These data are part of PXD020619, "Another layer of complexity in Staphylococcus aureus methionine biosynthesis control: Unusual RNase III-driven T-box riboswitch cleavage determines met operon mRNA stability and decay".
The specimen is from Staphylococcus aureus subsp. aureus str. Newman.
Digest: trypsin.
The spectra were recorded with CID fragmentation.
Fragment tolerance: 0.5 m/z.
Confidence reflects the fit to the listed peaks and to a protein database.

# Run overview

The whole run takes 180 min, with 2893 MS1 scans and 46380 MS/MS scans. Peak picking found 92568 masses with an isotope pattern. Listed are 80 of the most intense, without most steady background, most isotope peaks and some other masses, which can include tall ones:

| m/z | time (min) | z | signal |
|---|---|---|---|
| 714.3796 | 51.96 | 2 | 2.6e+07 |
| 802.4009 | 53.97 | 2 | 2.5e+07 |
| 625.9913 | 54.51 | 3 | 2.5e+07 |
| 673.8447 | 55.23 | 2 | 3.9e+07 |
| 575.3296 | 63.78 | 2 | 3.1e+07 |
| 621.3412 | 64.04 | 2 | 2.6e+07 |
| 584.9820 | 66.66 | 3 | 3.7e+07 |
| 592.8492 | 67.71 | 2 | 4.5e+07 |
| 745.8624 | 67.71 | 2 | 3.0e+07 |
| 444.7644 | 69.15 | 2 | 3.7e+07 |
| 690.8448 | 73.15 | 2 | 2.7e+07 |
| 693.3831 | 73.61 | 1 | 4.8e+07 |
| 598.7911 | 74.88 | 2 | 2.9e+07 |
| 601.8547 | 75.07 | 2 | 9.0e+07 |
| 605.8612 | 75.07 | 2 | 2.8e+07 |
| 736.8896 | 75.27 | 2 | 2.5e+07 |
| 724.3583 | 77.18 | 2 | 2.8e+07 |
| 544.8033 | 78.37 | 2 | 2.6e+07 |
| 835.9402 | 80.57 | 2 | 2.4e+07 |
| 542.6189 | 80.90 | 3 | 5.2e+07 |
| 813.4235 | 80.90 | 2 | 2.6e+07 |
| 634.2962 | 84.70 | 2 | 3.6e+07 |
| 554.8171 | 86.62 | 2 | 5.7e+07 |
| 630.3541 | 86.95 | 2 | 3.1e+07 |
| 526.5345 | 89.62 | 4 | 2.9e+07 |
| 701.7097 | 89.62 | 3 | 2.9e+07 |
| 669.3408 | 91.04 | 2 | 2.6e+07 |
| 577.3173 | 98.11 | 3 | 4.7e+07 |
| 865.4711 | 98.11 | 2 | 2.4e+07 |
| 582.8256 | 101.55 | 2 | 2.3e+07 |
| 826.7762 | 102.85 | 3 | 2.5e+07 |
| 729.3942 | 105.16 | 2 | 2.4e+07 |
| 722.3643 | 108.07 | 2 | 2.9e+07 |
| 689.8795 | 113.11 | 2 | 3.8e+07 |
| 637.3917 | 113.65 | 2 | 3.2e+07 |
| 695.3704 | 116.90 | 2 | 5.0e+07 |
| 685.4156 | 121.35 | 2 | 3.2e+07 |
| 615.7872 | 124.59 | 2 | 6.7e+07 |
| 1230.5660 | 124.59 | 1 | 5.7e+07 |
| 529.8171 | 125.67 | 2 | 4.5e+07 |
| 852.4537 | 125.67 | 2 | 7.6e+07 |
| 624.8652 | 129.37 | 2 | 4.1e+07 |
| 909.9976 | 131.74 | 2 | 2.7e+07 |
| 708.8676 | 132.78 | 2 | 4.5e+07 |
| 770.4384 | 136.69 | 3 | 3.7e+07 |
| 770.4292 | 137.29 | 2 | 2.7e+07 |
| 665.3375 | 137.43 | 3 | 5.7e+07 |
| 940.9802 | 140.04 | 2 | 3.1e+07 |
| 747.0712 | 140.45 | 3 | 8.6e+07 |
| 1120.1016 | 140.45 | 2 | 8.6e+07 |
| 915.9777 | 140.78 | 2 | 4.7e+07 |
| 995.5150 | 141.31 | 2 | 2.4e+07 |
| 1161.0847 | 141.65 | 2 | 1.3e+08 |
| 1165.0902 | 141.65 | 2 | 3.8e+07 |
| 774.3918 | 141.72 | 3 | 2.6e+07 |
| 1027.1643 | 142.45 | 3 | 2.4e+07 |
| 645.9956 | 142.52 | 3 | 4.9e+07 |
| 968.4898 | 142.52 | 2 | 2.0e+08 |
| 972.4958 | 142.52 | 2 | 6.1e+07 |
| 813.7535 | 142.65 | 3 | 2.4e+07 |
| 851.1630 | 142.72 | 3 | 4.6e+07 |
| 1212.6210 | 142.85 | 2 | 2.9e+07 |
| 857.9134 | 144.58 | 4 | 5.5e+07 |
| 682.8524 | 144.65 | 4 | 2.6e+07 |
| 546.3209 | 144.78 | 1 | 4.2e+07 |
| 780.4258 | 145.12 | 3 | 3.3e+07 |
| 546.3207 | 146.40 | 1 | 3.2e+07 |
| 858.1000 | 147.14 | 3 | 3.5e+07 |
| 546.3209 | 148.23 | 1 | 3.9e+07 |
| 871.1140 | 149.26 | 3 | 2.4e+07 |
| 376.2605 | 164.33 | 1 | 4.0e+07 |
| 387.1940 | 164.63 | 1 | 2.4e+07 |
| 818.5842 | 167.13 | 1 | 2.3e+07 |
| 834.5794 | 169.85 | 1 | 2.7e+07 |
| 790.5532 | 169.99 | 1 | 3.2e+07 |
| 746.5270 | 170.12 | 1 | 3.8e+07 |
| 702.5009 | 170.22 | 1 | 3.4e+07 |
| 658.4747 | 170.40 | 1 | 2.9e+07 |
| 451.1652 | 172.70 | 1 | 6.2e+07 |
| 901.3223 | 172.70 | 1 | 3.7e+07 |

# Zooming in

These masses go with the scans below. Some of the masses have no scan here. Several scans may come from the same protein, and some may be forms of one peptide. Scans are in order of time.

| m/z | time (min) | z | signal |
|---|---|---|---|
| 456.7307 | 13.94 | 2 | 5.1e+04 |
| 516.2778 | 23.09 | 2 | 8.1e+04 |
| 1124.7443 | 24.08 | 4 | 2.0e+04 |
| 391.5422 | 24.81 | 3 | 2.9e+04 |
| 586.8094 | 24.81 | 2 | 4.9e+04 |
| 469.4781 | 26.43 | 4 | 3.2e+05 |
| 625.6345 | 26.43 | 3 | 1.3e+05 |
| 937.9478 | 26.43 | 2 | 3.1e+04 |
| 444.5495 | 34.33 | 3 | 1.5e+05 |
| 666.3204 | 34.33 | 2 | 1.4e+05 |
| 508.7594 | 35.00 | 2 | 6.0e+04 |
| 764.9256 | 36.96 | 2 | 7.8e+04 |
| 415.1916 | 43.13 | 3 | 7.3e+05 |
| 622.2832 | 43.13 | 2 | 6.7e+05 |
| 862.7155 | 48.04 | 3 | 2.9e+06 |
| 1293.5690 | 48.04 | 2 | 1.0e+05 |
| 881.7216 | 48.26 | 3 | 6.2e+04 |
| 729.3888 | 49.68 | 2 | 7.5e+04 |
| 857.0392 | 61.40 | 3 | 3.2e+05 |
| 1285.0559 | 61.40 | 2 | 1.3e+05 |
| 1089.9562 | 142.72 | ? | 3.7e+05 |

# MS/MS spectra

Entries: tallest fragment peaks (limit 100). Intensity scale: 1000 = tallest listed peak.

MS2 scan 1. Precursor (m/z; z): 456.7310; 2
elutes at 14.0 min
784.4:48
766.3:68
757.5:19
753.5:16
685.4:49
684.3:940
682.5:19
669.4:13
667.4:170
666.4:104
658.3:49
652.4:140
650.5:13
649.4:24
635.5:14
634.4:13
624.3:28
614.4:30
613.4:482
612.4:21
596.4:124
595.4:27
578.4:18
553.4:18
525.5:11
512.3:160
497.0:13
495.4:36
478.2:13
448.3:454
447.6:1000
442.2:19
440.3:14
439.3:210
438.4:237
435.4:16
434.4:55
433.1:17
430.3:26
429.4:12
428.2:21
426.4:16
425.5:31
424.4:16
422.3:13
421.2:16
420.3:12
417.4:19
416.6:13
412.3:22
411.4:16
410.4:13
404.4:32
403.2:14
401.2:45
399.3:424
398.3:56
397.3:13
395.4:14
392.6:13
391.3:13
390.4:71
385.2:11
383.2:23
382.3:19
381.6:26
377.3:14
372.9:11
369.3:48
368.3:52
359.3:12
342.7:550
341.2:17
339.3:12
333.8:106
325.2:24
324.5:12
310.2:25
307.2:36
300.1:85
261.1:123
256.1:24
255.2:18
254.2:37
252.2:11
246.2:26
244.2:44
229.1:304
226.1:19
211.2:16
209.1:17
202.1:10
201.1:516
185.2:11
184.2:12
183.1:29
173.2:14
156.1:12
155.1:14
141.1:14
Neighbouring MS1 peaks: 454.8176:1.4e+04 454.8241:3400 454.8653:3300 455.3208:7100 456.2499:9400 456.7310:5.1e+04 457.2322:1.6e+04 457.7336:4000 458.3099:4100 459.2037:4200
Fragment matches:
  201.1 a2
  229.1 b2
  244.2 y2-NH3
  261.1 y2
  300.1 b3
  307.2 y5²⁺
  333.8 y6-H2O²⁺
  342.7 y6²⁺
  383.2 b4-H2O
  398.3 y3
  399.3 y7²⁺
  401.2 b4
  447.6 parent-H2O²⁺
  512.3 y4
  613.4 y5
  614.4 y5 M+1
  624.3 a6
  652.4 b6
  667.4 y6-NH3
  684.3 y6
  685.4 y6 M+1
  766.3 b7
Possible peptides: {"DLATNHNK": "99%"}
Protein: Elastin-binding protein EbpS (ebpS, A6QH29)

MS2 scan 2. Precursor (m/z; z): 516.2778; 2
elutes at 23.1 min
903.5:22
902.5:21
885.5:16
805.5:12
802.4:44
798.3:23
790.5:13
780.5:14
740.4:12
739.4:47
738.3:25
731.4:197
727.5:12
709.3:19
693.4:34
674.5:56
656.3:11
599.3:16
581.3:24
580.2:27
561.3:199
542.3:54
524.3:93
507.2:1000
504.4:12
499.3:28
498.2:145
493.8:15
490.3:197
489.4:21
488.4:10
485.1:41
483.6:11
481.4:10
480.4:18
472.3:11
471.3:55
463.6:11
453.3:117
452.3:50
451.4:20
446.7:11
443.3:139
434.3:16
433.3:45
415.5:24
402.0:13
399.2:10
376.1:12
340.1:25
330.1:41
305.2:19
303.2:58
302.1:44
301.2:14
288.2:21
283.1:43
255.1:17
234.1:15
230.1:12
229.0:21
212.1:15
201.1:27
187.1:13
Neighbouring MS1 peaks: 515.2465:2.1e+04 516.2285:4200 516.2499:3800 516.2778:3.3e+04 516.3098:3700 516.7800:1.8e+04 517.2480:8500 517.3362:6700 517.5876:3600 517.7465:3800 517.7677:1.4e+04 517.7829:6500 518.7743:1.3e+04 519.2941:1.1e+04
Fragment matches:
  283.1 b4-H2O
  288.2 y3-NH3
  330.1 a5
  340.1 b5-H2O
  433.3 y5
  434.3 y5 M+1
  443.3 a6 or y11-H2O²⁺
  452.3 y11²⁺
  453.3 b6-H2O
  471.3 b6
  490.3 y6
  507.2 parent-H2O²⁺
  524.3 b7-H2O
  542.3 b7
  561.3 y7
  674.5 y8
  731.4 y9
  798.3 b11
  802.4 y10
  903.5 y11
Possible peptides: {"AGTAGLAGGAASK": "99%"}
Protein: Elastin-binding protein EbpS (ebpS, A6QH29)

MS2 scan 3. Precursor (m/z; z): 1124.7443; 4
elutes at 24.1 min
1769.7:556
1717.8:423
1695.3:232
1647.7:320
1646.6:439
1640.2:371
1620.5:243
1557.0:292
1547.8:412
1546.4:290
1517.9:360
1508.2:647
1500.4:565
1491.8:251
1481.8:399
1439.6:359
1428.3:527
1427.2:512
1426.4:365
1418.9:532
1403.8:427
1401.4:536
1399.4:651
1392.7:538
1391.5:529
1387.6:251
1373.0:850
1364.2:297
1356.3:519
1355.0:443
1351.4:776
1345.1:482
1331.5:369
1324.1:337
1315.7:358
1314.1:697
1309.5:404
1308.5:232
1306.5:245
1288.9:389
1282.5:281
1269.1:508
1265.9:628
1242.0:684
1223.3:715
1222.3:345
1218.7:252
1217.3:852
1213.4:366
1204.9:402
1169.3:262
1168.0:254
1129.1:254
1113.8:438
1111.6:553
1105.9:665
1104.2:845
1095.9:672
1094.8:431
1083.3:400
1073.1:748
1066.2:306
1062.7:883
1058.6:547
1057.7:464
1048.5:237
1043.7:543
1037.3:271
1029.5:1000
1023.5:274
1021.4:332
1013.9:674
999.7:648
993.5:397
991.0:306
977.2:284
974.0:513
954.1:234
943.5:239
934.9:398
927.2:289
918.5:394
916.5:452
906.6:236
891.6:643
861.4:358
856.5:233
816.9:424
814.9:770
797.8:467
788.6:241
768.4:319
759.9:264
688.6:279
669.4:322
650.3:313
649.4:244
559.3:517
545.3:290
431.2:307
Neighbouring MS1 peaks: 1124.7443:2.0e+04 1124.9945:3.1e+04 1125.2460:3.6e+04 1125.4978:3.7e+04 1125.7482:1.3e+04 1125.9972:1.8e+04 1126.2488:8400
Fragment matches:
  431.2 y3
  545.3 b5
  559.3 y4
  861.4 b8
  943.5 y7
  1037.3 b19²⁺
  1057.7 y8
  1218.7 b11
  1282.5 y10-NH3
  1426.4 y24²⁺
  1640.2 y28²⁺
Possible peptides: {"ATKDESDNDQNNANQANNQAQNNQNQQQANQNQQQQQQR": "90%"}
Protein: Elastin-binding protein EbpS (ebpS, A6QH29)

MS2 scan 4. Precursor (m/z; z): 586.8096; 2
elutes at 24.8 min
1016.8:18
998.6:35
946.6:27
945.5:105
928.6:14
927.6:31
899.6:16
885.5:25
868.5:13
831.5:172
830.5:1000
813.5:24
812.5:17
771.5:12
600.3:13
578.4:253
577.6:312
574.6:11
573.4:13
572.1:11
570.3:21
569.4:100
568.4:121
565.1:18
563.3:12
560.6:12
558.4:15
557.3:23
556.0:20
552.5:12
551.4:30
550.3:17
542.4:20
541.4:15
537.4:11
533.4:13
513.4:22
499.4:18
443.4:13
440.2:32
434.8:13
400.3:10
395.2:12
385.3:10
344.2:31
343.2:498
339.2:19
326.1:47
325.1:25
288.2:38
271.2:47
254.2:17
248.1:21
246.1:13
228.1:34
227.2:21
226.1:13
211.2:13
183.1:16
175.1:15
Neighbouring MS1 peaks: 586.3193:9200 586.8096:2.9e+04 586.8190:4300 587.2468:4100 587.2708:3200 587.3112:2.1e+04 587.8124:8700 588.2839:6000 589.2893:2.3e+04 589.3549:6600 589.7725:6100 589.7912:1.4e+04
Fragment matches:
  228.1 b2
  271.2 y2-NH3
  288.2 y2
  325.1 b3-H2O
  326.1 b3-NH3
  343.2 b3
  513.4 b5
  577.6 parent-H2O²⁺
  813.5 y8-NH3
  830.5 y8
  831.5 y8 M+1
  885.5 b9
  927.6 y9-H2O
  945.5 y9
  946.6 y9 M+1
Possible peptides: {"RAN(+0.98)GLSGNNIR": "99%"}
Protein: Elastin-binding protein EbpS (ebpS, A6QH29)

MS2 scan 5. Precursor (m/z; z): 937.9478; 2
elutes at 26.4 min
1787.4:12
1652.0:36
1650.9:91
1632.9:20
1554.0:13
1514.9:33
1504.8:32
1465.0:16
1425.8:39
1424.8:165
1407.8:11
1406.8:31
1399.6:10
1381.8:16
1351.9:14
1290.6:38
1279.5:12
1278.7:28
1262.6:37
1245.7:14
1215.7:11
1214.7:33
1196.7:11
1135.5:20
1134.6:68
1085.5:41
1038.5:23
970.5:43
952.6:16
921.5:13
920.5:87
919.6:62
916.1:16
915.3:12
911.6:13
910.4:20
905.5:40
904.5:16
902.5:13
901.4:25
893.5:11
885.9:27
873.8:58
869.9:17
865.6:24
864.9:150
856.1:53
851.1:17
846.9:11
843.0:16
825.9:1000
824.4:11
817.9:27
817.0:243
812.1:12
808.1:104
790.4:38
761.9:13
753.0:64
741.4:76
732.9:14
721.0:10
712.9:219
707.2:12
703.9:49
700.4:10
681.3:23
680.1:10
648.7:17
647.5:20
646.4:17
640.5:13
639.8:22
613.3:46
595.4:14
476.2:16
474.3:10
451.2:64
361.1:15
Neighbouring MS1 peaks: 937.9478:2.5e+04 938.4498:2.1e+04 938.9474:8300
Fragment matches:
  451.2 b4
  476.2 y4
  613.3 y5
  703.9 y12-H2O²⁺
  712.9 y12²⁺
  741.4 y6
  790.4 b7
  817.0 y14-H2O²⁺
  825.9 y14²⁺
  864.9 b15²⁺
  905.5 b8
  970.5 y8
  1085.5 y9
  1134.6 b10
  1135.5 b10 M+1
  1262.6 b11
  1399.6 b12
  1406.8 y12-H2O
  1407.8 y12-H2O M+1
  1424.8 y12
  1425.8 y12 M+1
  1632.9 y14-H2O
  1650.9 y14
  1652.0 y14 M+1
Possible peptides: {"SHPEPIEDNDKHDTIK": "90%", "SHPEPIEDNDKHETVK": "5%"}
Different peptides fit this precursor.
Protein: Elastin-binding protein EbpS (ebpS, A6QH29)

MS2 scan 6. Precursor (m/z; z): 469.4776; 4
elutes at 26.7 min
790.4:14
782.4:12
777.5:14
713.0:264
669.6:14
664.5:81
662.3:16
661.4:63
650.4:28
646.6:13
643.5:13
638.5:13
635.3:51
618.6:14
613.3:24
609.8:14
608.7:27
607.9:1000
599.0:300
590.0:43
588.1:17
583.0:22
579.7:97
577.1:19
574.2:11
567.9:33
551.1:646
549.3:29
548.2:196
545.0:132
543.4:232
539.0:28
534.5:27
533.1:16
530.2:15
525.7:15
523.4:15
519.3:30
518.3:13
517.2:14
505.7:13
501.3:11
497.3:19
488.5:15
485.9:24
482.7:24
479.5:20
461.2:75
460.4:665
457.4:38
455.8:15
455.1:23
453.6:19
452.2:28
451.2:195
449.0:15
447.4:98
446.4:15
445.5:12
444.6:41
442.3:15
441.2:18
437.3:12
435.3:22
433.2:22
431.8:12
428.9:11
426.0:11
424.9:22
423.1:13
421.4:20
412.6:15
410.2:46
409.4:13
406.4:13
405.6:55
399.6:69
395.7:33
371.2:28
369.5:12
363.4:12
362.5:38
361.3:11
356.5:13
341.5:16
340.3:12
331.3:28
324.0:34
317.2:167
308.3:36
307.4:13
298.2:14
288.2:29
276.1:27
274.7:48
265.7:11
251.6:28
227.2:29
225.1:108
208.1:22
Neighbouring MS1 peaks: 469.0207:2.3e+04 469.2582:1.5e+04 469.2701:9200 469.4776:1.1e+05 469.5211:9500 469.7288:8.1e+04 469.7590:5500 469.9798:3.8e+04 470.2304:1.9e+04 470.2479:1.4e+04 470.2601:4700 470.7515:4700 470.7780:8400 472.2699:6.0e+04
The same neutral mass as scan 5, in a different charge state and at about the same time. Recurring here: scan 5's b4, y5 and y12²⁺.
Fragment matches:
  225.1 b2
  451.2 b4
  452.2 b4 M+1
  485.9 y8²⁺
  543.4 y9²⁺
  548.2 b5
  549.3 b5 M+1
  551.1 y14³⁺
  599.0 y10-H2O²⁺
  607.9 y10²⁺
  613.3 y5
  661.4 b6
  662.3 b6 M+1
  664.5 y11²⁺
  713.0 y12²⁺
Possible peptides: {"SHPEPIEDNDKHDTIK": "80%", "SHPEPIEDNDKHETVK": "20%"}
Different peptides fit this precursor.
Protein: Elastin-binding protein EbpS (ebpS, A6QH29), if the peptide is right

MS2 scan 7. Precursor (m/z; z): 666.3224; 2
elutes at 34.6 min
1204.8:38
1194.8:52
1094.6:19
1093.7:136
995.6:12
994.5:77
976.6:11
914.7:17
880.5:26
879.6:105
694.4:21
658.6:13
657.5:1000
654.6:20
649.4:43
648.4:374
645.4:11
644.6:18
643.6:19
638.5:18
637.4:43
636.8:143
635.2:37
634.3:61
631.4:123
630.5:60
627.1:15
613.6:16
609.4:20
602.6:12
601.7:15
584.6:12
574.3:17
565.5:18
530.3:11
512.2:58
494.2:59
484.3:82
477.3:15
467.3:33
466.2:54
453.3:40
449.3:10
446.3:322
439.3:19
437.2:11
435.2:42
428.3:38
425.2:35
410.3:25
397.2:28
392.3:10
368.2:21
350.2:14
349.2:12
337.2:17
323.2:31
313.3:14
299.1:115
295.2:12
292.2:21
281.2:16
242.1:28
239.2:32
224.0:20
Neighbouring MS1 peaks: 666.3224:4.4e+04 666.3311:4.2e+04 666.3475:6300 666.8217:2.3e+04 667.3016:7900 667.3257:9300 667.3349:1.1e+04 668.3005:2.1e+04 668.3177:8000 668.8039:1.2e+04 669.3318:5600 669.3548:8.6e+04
Fragment matches:
  239.2 b2
  425.2 a4
  435.2 b4-H2O
  453.3 b4
  657.5 parent-H2O²⁺
  694.4 y5
  879.6 y7
  880.5 y7 M+1
  1093.7 y9
  1094.6 y9 M+1
  1194.8 y10
Possible peptides: {"HTVN(+0.98)GQENLYR": "95%"}
Protein: Elastin-binding protein EbpS (ebpS, A6QH29)

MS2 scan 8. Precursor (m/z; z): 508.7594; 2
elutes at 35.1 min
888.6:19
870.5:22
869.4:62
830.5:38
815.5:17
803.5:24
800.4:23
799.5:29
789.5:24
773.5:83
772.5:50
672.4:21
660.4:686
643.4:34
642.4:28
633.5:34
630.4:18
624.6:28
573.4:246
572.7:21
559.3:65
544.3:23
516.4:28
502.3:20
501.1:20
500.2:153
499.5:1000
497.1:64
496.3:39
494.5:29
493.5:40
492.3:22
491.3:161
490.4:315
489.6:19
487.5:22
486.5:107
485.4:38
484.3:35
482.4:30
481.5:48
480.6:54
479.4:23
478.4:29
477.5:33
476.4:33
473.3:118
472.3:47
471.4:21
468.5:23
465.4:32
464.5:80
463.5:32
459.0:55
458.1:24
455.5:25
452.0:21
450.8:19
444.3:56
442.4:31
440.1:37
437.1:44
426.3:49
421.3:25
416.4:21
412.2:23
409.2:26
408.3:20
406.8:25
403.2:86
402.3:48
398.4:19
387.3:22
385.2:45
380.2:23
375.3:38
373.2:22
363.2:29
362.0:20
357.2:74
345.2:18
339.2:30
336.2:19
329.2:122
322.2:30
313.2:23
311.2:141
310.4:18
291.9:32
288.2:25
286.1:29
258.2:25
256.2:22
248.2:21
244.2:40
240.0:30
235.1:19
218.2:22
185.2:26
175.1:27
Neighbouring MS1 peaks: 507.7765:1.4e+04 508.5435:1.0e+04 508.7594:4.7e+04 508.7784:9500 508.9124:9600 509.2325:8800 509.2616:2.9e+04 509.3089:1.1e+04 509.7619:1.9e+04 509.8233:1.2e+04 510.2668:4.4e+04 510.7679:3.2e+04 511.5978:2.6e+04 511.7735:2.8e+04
Against scan 4, the neutral mass is about 156.10 Da lighter. Shared peaks include that scan's y2 and y8. Moved by the same mass: that scan's b5 to 357.2 (b4 here).
Fragment matches:
  175.1 y1
  244.2 b3
  288.2 y2
  329.2 a4
  339.2 b4-H2O
  357.2 b4
  402.3 y3
  426.3 b5-H2O
  444.3 b5
  464.5 y9-H2O²⁺
  473.3 y9²⁺ or a6
  484.3 b6-NH3
  499.5 parent-H2O²⁺
  516.4 y4
  573.4 y5
  642.4 y6-H2O
  660.4 y6
  773.5 y7
  830.5 y8
Possible peptides: {"AN(+0.98)GLSGNNIR": "98%"}
Protein: Elastin-binding protein EbpS (ebpS, A6QH29)

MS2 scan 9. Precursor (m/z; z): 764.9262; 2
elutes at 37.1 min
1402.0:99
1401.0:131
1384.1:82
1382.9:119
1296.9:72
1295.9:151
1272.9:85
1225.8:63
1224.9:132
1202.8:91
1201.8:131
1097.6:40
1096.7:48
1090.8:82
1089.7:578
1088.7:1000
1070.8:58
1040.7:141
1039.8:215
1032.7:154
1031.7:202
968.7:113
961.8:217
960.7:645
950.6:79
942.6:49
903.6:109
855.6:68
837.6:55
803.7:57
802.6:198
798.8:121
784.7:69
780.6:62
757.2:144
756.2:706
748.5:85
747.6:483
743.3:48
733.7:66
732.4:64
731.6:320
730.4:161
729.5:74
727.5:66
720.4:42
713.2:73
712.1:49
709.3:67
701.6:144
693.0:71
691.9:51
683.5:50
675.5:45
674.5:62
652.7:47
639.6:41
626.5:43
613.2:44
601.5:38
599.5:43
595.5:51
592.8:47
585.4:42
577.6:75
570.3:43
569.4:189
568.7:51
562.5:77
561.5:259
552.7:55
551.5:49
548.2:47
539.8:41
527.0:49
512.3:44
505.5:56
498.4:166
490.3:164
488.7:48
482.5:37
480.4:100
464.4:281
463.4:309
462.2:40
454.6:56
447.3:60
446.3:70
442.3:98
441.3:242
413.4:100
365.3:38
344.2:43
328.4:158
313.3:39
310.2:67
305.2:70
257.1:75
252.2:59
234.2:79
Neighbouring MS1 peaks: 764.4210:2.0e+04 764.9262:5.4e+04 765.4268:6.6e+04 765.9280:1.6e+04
Against scan 2, this peptide measures about 497.30 Da heavier. Recurring here: that scan's y6, y7, y8, y9, y10 and y11. Moved by the same mass: scan 2's b6 to 968.7 (b12 here), b7 to 1039.8 (b13 here), b11 to 1295.9 (b17 here).
Fragment matches:
  234.2 y2
  305.2 y3
  310.2 b4-H2O
  328.4 b4
  413.4 a5
  480.4 b6-H2O
  490.3 y6
  498.4 b6
  551.5 b7-H2O
  561.5 y7
  562.5 y7 M+1
  569.4 b7
  570.3 b7 M+1
  601.5 y15²⁺
  626.5 b8
  674.5 y8
  727.5 b9
  731.6 y9
  732.4 y9 M+1
  756.2 parent-H2O²⁺
  780.6 b10-H2O
  784.7 y10-H2O
  802.6 y10
  803.7 y10 M+1
  837.6 b11-H2O
  855.6 b11
  903.6 y11
  942.6 y12-H2O
  950.6 b12-H2O
  960.7 y12
  961.8 y12 M+1
  968.7 b12
  1031.7 y13
  1032.7 y13 M+1
  1039.8 b13
  1040.7 b13 M+1
  1070.8 y14-H2O
  1088.7 y14
  1089.7 y14 M+1
  1096.7 b14
  1097.6 b14 M+1
  1201.8 y15
  1202.8 y15 M+1
  1224.9 b16
  1225.8 b16 M+1
  1272.9 y16
  1295.9 b17
  1296.9 b17 M+1
  1382.9 b18
  1401.0 y18
  1402.0 y18 M+1
Possible peptides: {"KGAAIGAGTAGLAGGAASK": "99%"}
Protein: Elastin-binding protein EbpS (ebpS, A6QH29)

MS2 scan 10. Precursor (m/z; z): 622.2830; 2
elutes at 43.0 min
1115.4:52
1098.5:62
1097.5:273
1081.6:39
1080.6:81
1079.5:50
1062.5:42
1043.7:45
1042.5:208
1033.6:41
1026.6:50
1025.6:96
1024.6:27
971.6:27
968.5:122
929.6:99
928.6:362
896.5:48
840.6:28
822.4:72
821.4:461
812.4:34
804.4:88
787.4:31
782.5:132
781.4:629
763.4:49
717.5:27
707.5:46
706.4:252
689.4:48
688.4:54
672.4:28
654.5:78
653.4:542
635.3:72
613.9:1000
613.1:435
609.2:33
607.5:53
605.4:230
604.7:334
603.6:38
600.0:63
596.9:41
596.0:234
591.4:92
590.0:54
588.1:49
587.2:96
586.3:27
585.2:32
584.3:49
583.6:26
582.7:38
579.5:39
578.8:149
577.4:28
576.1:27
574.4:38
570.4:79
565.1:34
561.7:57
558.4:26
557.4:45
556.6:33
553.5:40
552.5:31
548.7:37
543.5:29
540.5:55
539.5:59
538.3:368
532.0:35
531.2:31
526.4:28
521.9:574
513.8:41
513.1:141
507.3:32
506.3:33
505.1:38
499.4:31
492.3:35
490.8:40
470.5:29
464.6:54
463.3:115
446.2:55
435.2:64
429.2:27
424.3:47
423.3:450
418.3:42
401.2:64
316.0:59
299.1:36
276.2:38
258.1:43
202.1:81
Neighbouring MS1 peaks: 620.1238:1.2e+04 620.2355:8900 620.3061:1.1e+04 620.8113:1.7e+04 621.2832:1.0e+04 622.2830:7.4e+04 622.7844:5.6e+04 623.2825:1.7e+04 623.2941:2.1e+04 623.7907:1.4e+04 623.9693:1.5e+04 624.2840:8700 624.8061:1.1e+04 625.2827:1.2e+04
Fragment matches:
  202.1 b2
  276.2 y2
  299.1 b3-NH3
  423.3 y3
  424.3 y3 M+1
  446.2 b4-NH3
  463.3 b4
  521.9 y8²⁺
  538.3 y4
  539.5 y4 M+1
  574.4 b5-NH3
  578.8 y9²⁺
  591.4 b5
  613.1 parent-H2O²⁺
  635.3 y5-H2O
  653.4 y5
  654.5 y5 M+1
  688.4 b6-H2O
  706.4 b6
  707.5 b6 M+1
  763.4 y6-H2O
  781.4 y6
  782.5 y6 M+1
  804.4 b7-NH3
  821.4 b7
  822.4 b7 M+1
  928.6 y7
  929.6 y7 M+1
  968.5 b8
  1024.6 y8-H2O
  1025.6 y8-NH3
  1026.6 y8-NH3 M+1
  1042.5 y8
  1043.7 y8 M+1
  1079.5 b9-H2O
  1080.6 b9-NH3
  1081.6 b9-NH3 M+1
  1097.5 b9
  1098.5 b9 M+1
Possible peptides: {"SNNFKDDFEK": "99%"}
Protein: Elastin-binding protein EbpS (ebpS, A6QH29)

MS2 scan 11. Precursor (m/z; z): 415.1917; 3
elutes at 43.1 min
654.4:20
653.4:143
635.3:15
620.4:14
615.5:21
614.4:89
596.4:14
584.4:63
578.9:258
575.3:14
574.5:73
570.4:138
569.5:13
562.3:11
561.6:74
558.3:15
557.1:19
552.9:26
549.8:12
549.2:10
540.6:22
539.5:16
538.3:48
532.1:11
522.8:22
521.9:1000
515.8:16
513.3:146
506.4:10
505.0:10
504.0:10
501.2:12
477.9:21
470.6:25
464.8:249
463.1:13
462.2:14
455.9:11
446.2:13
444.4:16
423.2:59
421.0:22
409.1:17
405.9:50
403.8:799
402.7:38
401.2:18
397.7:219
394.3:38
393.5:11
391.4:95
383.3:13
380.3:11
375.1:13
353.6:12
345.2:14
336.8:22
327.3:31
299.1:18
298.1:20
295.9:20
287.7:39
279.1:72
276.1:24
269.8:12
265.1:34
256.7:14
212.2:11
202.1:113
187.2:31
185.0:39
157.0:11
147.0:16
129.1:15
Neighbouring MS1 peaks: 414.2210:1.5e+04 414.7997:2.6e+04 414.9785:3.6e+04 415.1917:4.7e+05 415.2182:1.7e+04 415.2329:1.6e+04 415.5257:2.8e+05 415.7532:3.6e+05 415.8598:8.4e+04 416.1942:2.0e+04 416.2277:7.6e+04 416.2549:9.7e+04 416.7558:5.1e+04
Same neutral mass as scan 10, at another charge and at about the same time. Recurring here: scan 10's b2, y2, y3, y4, y5, y8²⁺ and y9²⁺.
Fragment matches:
  185.0 b2-NH3
  202.1 b2
  276.1 y2
  327.3 y5²⁺
  391.4 y6²⁺
  423.2 y3
  464.8 y7²⁺
  521.9 y8²⁺
  538.3 y4
  578.9 y9²⁺
  653.4 y5
  654.4 y5 M+1
Possible peptides: {"SNNFKDDFEK": "99%"}
Protein: Elastin-binding protein EbpS (ebpS, A6QH29)

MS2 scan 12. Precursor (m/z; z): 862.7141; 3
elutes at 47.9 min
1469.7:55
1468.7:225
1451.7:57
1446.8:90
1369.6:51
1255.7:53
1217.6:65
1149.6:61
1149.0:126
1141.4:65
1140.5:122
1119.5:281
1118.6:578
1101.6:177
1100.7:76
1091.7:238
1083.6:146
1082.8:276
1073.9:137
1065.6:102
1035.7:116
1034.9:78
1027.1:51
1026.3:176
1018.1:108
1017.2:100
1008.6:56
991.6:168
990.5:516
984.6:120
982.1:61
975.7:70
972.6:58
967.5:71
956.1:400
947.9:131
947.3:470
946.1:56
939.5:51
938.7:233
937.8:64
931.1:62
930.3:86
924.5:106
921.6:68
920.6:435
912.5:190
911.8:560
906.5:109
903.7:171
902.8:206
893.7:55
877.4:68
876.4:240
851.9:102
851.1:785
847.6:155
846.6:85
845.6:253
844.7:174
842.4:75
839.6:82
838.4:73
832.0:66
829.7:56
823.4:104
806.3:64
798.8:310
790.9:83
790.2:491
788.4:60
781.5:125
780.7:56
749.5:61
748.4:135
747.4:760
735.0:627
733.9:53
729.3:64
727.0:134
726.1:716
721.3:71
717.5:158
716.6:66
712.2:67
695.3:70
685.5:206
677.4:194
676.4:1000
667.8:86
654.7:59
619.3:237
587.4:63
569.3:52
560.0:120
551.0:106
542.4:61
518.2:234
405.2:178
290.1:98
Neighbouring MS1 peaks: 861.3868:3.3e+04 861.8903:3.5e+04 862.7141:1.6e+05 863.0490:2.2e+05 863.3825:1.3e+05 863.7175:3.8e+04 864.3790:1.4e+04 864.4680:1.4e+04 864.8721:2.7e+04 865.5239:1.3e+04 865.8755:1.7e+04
Fragment matches:
  290.1 y2
  405.2 y3
  518.2 y4
  560.0 y10²⁺
  619.3 y5
  676.4 y6
  677.4 y6 M+1
  685.5 b12²⁺
  695.3 b6
  726.1 b13-H2O²⁺
  735.0 b13²⁺
  747.4 y7
  748.4 y7 M+1
  788.4 y14²⁺
  790.2 b14-H2O²⁺
  798.8 b14²⁺
  806.3 b7-NH3
  823.4 b7
  832.0 y15²⁺
  876.4 y8
  877.4 y8 M+1
  906.5 b8-H2O
  920.6 b16²⁺
  924.5 b8
  956.1 b17²⁺
  984.6 b18²⁺
  990.5 y9
  991.6 y9 M+1
  1034.9 b19²⁺
  1091.7 b20²⁺
  1118.6 y10
  1119.5 y10 M+1
  1140.5 b10
  1141.4 b10 M+1
  1149.0 b21²⁺
  1217.6 y11
  1255.7 b11
  1369.6 b12
  1446.8 y13
  1451.7 b13-NH3
  1468.7 b13
  1469.7 b13 M+1
Possible peptides: {"QVHNESQTSEDNVQNEAGTIDDR": "99%"}
Protein: Elastin-binding protein EbpS (ebpS, A6QH29)

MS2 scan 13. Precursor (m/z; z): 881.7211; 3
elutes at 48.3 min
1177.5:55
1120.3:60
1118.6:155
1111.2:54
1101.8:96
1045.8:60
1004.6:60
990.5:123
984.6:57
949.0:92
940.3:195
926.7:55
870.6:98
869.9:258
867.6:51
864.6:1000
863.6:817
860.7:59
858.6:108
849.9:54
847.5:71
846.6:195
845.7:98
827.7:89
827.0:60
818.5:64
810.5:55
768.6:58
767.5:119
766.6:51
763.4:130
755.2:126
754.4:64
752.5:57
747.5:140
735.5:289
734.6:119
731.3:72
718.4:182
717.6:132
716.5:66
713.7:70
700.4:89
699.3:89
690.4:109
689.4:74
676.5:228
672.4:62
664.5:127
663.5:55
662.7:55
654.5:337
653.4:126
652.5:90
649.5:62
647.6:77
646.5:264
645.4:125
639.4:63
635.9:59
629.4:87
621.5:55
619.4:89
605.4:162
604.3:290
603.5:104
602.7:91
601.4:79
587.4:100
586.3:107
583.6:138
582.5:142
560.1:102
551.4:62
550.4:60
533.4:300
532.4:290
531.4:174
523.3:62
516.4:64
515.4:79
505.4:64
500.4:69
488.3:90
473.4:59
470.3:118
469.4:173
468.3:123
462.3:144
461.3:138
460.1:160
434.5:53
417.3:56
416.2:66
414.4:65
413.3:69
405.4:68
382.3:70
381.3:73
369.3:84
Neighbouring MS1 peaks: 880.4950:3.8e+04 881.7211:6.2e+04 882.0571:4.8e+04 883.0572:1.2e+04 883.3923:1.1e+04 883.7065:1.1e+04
Fragment matches: -
Possible peptides: no peptide assigned

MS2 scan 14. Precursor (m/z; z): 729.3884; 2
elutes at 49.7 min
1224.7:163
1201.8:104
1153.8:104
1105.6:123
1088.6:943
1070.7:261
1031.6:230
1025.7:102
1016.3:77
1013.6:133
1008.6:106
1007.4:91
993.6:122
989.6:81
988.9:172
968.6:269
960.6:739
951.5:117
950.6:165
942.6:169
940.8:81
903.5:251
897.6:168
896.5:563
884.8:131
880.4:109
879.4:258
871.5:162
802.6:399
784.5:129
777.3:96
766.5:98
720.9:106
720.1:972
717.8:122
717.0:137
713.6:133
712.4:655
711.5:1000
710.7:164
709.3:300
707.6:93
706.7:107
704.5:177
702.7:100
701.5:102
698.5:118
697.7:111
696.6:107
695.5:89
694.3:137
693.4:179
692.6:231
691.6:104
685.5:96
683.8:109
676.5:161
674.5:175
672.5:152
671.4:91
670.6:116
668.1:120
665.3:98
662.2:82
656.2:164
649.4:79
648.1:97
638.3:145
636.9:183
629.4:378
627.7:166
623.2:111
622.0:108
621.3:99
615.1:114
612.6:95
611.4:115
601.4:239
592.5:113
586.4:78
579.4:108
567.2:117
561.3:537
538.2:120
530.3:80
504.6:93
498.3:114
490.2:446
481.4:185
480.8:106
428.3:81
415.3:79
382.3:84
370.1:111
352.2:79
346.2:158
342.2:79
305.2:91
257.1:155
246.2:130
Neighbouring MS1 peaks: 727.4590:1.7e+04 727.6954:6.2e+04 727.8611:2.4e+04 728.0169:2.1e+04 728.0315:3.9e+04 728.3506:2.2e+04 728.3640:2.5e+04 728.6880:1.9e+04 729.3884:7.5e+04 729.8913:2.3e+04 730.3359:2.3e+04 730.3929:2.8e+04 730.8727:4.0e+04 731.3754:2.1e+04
Against scan 9, this peptide measures about 71.08 Da lighter. The peaks in common include that scan's y8, y10, y11, y12, y13, y14, y15 and y15²⁺. Moved by the same mass: scan 9's b4 to 257.1 (b3 here), b7 to 498.3 (b6 here), b13 to 968.6 (b12 here), b14 to 1025.7 (b13 here), b17 to 1224.7 (b16 here).
Fragment matches:
  257.1 b3
  305.2 y3
  342.2 a4
  352.2 b4-H2O
  370.1 b4
  415.3 y5-H2O
  480.8 y12²⁺
  490.2 y6
  498.3 b6
  561.3 y7
  601.4 y15²⁺
  636.9 y16²⁺
  638.3 b8-H2O
  672.5 y17²⁺
  674.5 y8
  720.1 parent-H2O²⁺
  784.5 b10 or y10-H2O
  802.6 y10
  903.5 y11
  950.6 b12-H2O
  951.5 b12-H2O M+1
  960.6 y12
  968.6 b12
  1013.6 y13-H2O
  1025.7 b13
  1031.6 y13
  1088.6 y14
  1201.8 y15
  1224.7 b16
Possible peptides: {"(+57.02)-GAAIGAGTAGLAGGAASK": "75%", "none of these": "25%"}
Protein: Elastin-binding protein EbpS (ebpS, A6QH29), if the peptide is right

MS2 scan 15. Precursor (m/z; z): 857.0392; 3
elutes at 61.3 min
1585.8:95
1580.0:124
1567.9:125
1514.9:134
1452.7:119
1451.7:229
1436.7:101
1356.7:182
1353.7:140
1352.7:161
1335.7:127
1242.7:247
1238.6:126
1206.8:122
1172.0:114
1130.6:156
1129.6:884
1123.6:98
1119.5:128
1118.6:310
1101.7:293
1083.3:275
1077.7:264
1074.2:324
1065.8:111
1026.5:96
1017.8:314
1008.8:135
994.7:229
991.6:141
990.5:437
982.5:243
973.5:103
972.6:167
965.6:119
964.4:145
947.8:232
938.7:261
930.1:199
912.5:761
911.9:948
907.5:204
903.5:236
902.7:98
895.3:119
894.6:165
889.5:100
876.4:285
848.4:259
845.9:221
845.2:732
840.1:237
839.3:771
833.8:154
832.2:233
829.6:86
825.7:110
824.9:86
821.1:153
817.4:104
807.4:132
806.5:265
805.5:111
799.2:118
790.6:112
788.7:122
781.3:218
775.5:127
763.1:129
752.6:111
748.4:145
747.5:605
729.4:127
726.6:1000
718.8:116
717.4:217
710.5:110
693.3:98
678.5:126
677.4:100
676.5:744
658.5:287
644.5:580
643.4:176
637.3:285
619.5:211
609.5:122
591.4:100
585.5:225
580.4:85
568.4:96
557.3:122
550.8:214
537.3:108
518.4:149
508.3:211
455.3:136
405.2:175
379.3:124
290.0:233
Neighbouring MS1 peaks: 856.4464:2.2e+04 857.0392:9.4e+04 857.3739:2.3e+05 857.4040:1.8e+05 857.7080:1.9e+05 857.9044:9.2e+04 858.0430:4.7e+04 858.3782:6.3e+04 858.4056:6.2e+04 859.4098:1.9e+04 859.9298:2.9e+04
Relative to scan 12, the neutral mass is about 17.02 Da lighter. Recurring here: that scan's y5, y6, y7, y8, y9, y10, y14²⁺ and y15²⁺. Moved by the same mass: that scan's b7 to 806.5, b8 to 907.5, b10 to 1123.6, b11 to 1238.6, b13 to 1451.7.
Fragment matches:
  405.2 y3
  518.4 y4
  591.4 b5
  609.5 y11²⁺
  619.5 y5
  676.5 y6
  677.4 y6 M+1
  717.4 b13-H2O²⁺
  726.6 b13²⁺
  729.4 y7-H2O
  747.5 y7
  748.4 y7 M+1
  788.7 y14²⁺
  790.6 b14²⁺
  806.5 b7
  807.4 b7 M+1
  832.2 y15²⁺
  876.4 y8
  907.5 b8
  911.9 b16²⁺
  947.8 b17²⁺
  990.5 y9
  991.6 y9 M+1
  1026.5 b19²⁺
  1074.2 b20-H2O²⁺
  1083.3 b20²⁺
  1118.6 y10
  1119.5 y10 M+1
  1123.6 b10
  1238.6 b11
  1451.7 b13
  1452.7 b13 M+1
Possible peptides: {"(-17.03)-QVHNESQTSEDNVQNEAGTIDDR": "99%"}
Protein: Elastin-binding protein EbpS (ebpS, A6QH29)

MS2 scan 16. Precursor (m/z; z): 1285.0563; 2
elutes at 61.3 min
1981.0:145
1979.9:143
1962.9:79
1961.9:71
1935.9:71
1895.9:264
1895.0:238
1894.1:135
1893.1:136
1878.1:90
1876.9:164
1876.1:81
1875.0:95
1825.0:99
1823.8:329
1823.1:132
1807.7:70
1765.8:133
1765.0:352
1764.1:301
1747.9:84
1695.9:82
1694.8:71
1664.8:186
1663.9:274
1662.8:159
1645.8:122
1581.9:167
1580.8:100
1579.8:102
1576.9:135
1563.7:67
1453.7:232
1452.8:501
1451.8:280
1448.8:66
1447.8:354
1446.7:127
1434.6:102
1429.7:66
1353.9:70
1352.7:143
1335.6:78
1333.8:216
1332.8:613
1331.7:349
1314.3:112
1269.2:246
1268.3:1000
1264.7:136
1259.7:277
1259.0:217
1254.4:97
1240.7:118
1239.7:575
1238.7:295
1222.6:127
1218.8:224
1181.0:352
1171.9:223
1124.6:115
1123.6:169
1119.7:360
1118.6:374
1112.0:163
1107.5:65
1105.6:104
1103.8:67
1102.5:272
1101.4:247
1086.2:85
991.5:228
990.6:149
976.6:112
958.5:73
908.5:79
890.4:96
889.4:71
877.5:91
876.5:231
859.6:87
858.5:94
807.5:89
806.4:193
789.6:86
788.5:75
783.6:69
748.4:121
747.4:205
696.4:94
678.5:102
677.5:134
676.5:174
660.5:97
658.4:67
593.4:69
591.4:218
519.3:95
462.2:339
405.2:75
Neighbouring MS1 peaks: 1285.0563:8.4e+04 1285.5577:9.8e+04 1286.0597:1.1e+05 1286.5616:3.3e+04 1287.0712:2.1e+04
Same neutral mass as scan 15, at another charge and at about the same time. The peaks in common include that scan's b11, b13, y3, y6, y7, y8, y9 and y10.
Fragment matches:
  405.2 y3
  462.2 b4
  591.4 b5
  658.4 y6-H2O
  660.5 b6-H2O
  676.5 y6
  747.4 y7
  748.4 y7 M+1
  789.6 b7-NH3
  806.4 b7
  807.5 b7 M+1
  858.5 y8-H2O
  876.5 y8
  877.5 y8 M+1
  889.4 b8-H2O
  890.4 b8-NH3
  976.6 b9-H2O
  990.6 y9
  1105.6 b10-H2O
  1118.6 y10
  1123.6 b10
  1124.6 b10 M+1
  1238.7 b11
  1331.7 y12
  1335.6 b12-NH3
  1352.7 b12
  1353.9 b12 M+1
  1429.7 y13-NH3
  1446.7 y13
  1451.8 b13
  1579.8 b14
  1580.8 b14 M+1
  1645.8 y15-NH3
  1662.8 y15
  1764.1 y16
  1765.0 y16 M+1
  1876.9 b17-NH3
  1878.1 b17-NH3 M+1
  1961.9 y18-NH3
  1962.9 y18-NH3 M+1
Possible peptides: {"(-17.03)-QVHNESQTSEDNVQNEAGTIDDR": "99%"}
Protein: Elastin-binding protein EbpS (ebpS, A6QH29)

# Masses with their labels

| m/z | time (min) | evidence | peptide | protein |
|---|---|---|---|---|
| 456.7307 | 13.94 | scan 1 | DLATNHNK | ebpS |
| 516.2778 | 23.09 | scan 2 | AGTAGLAGGAASK | ebpS |
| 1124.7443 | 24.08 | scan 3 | ATKDESDNDQNNANQANNQAQNNQNQQQANQNQQQQQQR | ebpS |
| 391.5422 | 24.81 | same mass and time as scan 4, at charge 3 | RAN(+0.98)GLSGNNIR | ebpS |
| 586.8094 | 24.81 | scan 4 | RAN(+0.98)GLSGNNIR | ebpS |
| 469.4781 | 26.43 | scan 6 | SHPEPIEDNDKHDTIK (uncertain) | ebpS, if the peptide is right |
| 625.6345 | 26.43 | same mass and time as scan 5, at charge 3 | SHPEPIEDNDKHDTIK | ebpS |
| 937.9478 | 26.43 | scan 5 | SHPEPIEDNDKHDTIK | ebpS |
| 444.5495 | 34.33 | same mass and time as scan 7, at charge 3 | HTVN(+0.98)GQENLYR | ebpS |
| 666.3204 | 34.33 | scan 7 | HTVN(+0.98)GQENLYR | ebpS |
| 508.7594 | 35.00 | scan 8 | AN(+0.98)GLSGNNIR | ebpS |
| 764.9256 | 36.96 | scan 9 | KGAAIGAGTAGLAGGAASK | ebpS |
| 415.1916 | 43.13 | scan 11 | SNNFKDDFEK | ebpS |
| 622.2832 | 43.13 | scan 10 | SNNFKDDFEK | ebpS |
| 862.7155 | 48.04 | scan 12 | QVHNESQTSEDNVQNEAGTIDDR | ebpS |
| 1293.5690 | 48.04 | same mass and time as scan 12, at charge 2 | QVHNESQTSEDNVQNEAGTIDDR | ebpS |
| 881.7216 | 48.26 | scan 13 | unlabelled | - |
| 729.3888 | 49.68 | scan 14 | (+57.02)-GAAIGAGTAGLAGGAASK (uncertain) | ebpS, if the peptide is right |
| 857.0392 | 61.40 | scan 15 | (-17.03)-QVHNESQTSEDNVQNEAGTIDDR | ebpS |
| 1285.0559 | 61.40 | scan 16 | (-17.03)-QVHNESQTSEDNVQNEAGTIDDR | ebpS |
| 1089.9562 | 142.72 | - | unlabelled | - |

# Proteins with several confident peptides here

- Scans 1, 2, 3, 4, 5, 7, 8, 9, 10, 11, 12, 15 and 16: 10 peptides of Elastin-binding protein EbpS (ebpS, A6QH29). These scans cover residues 2-11, 61-91, 128-143, 264-282, 394-432, 439-449 and 468-478 of its 486 residues. Scans 6 and 14 may belong here too.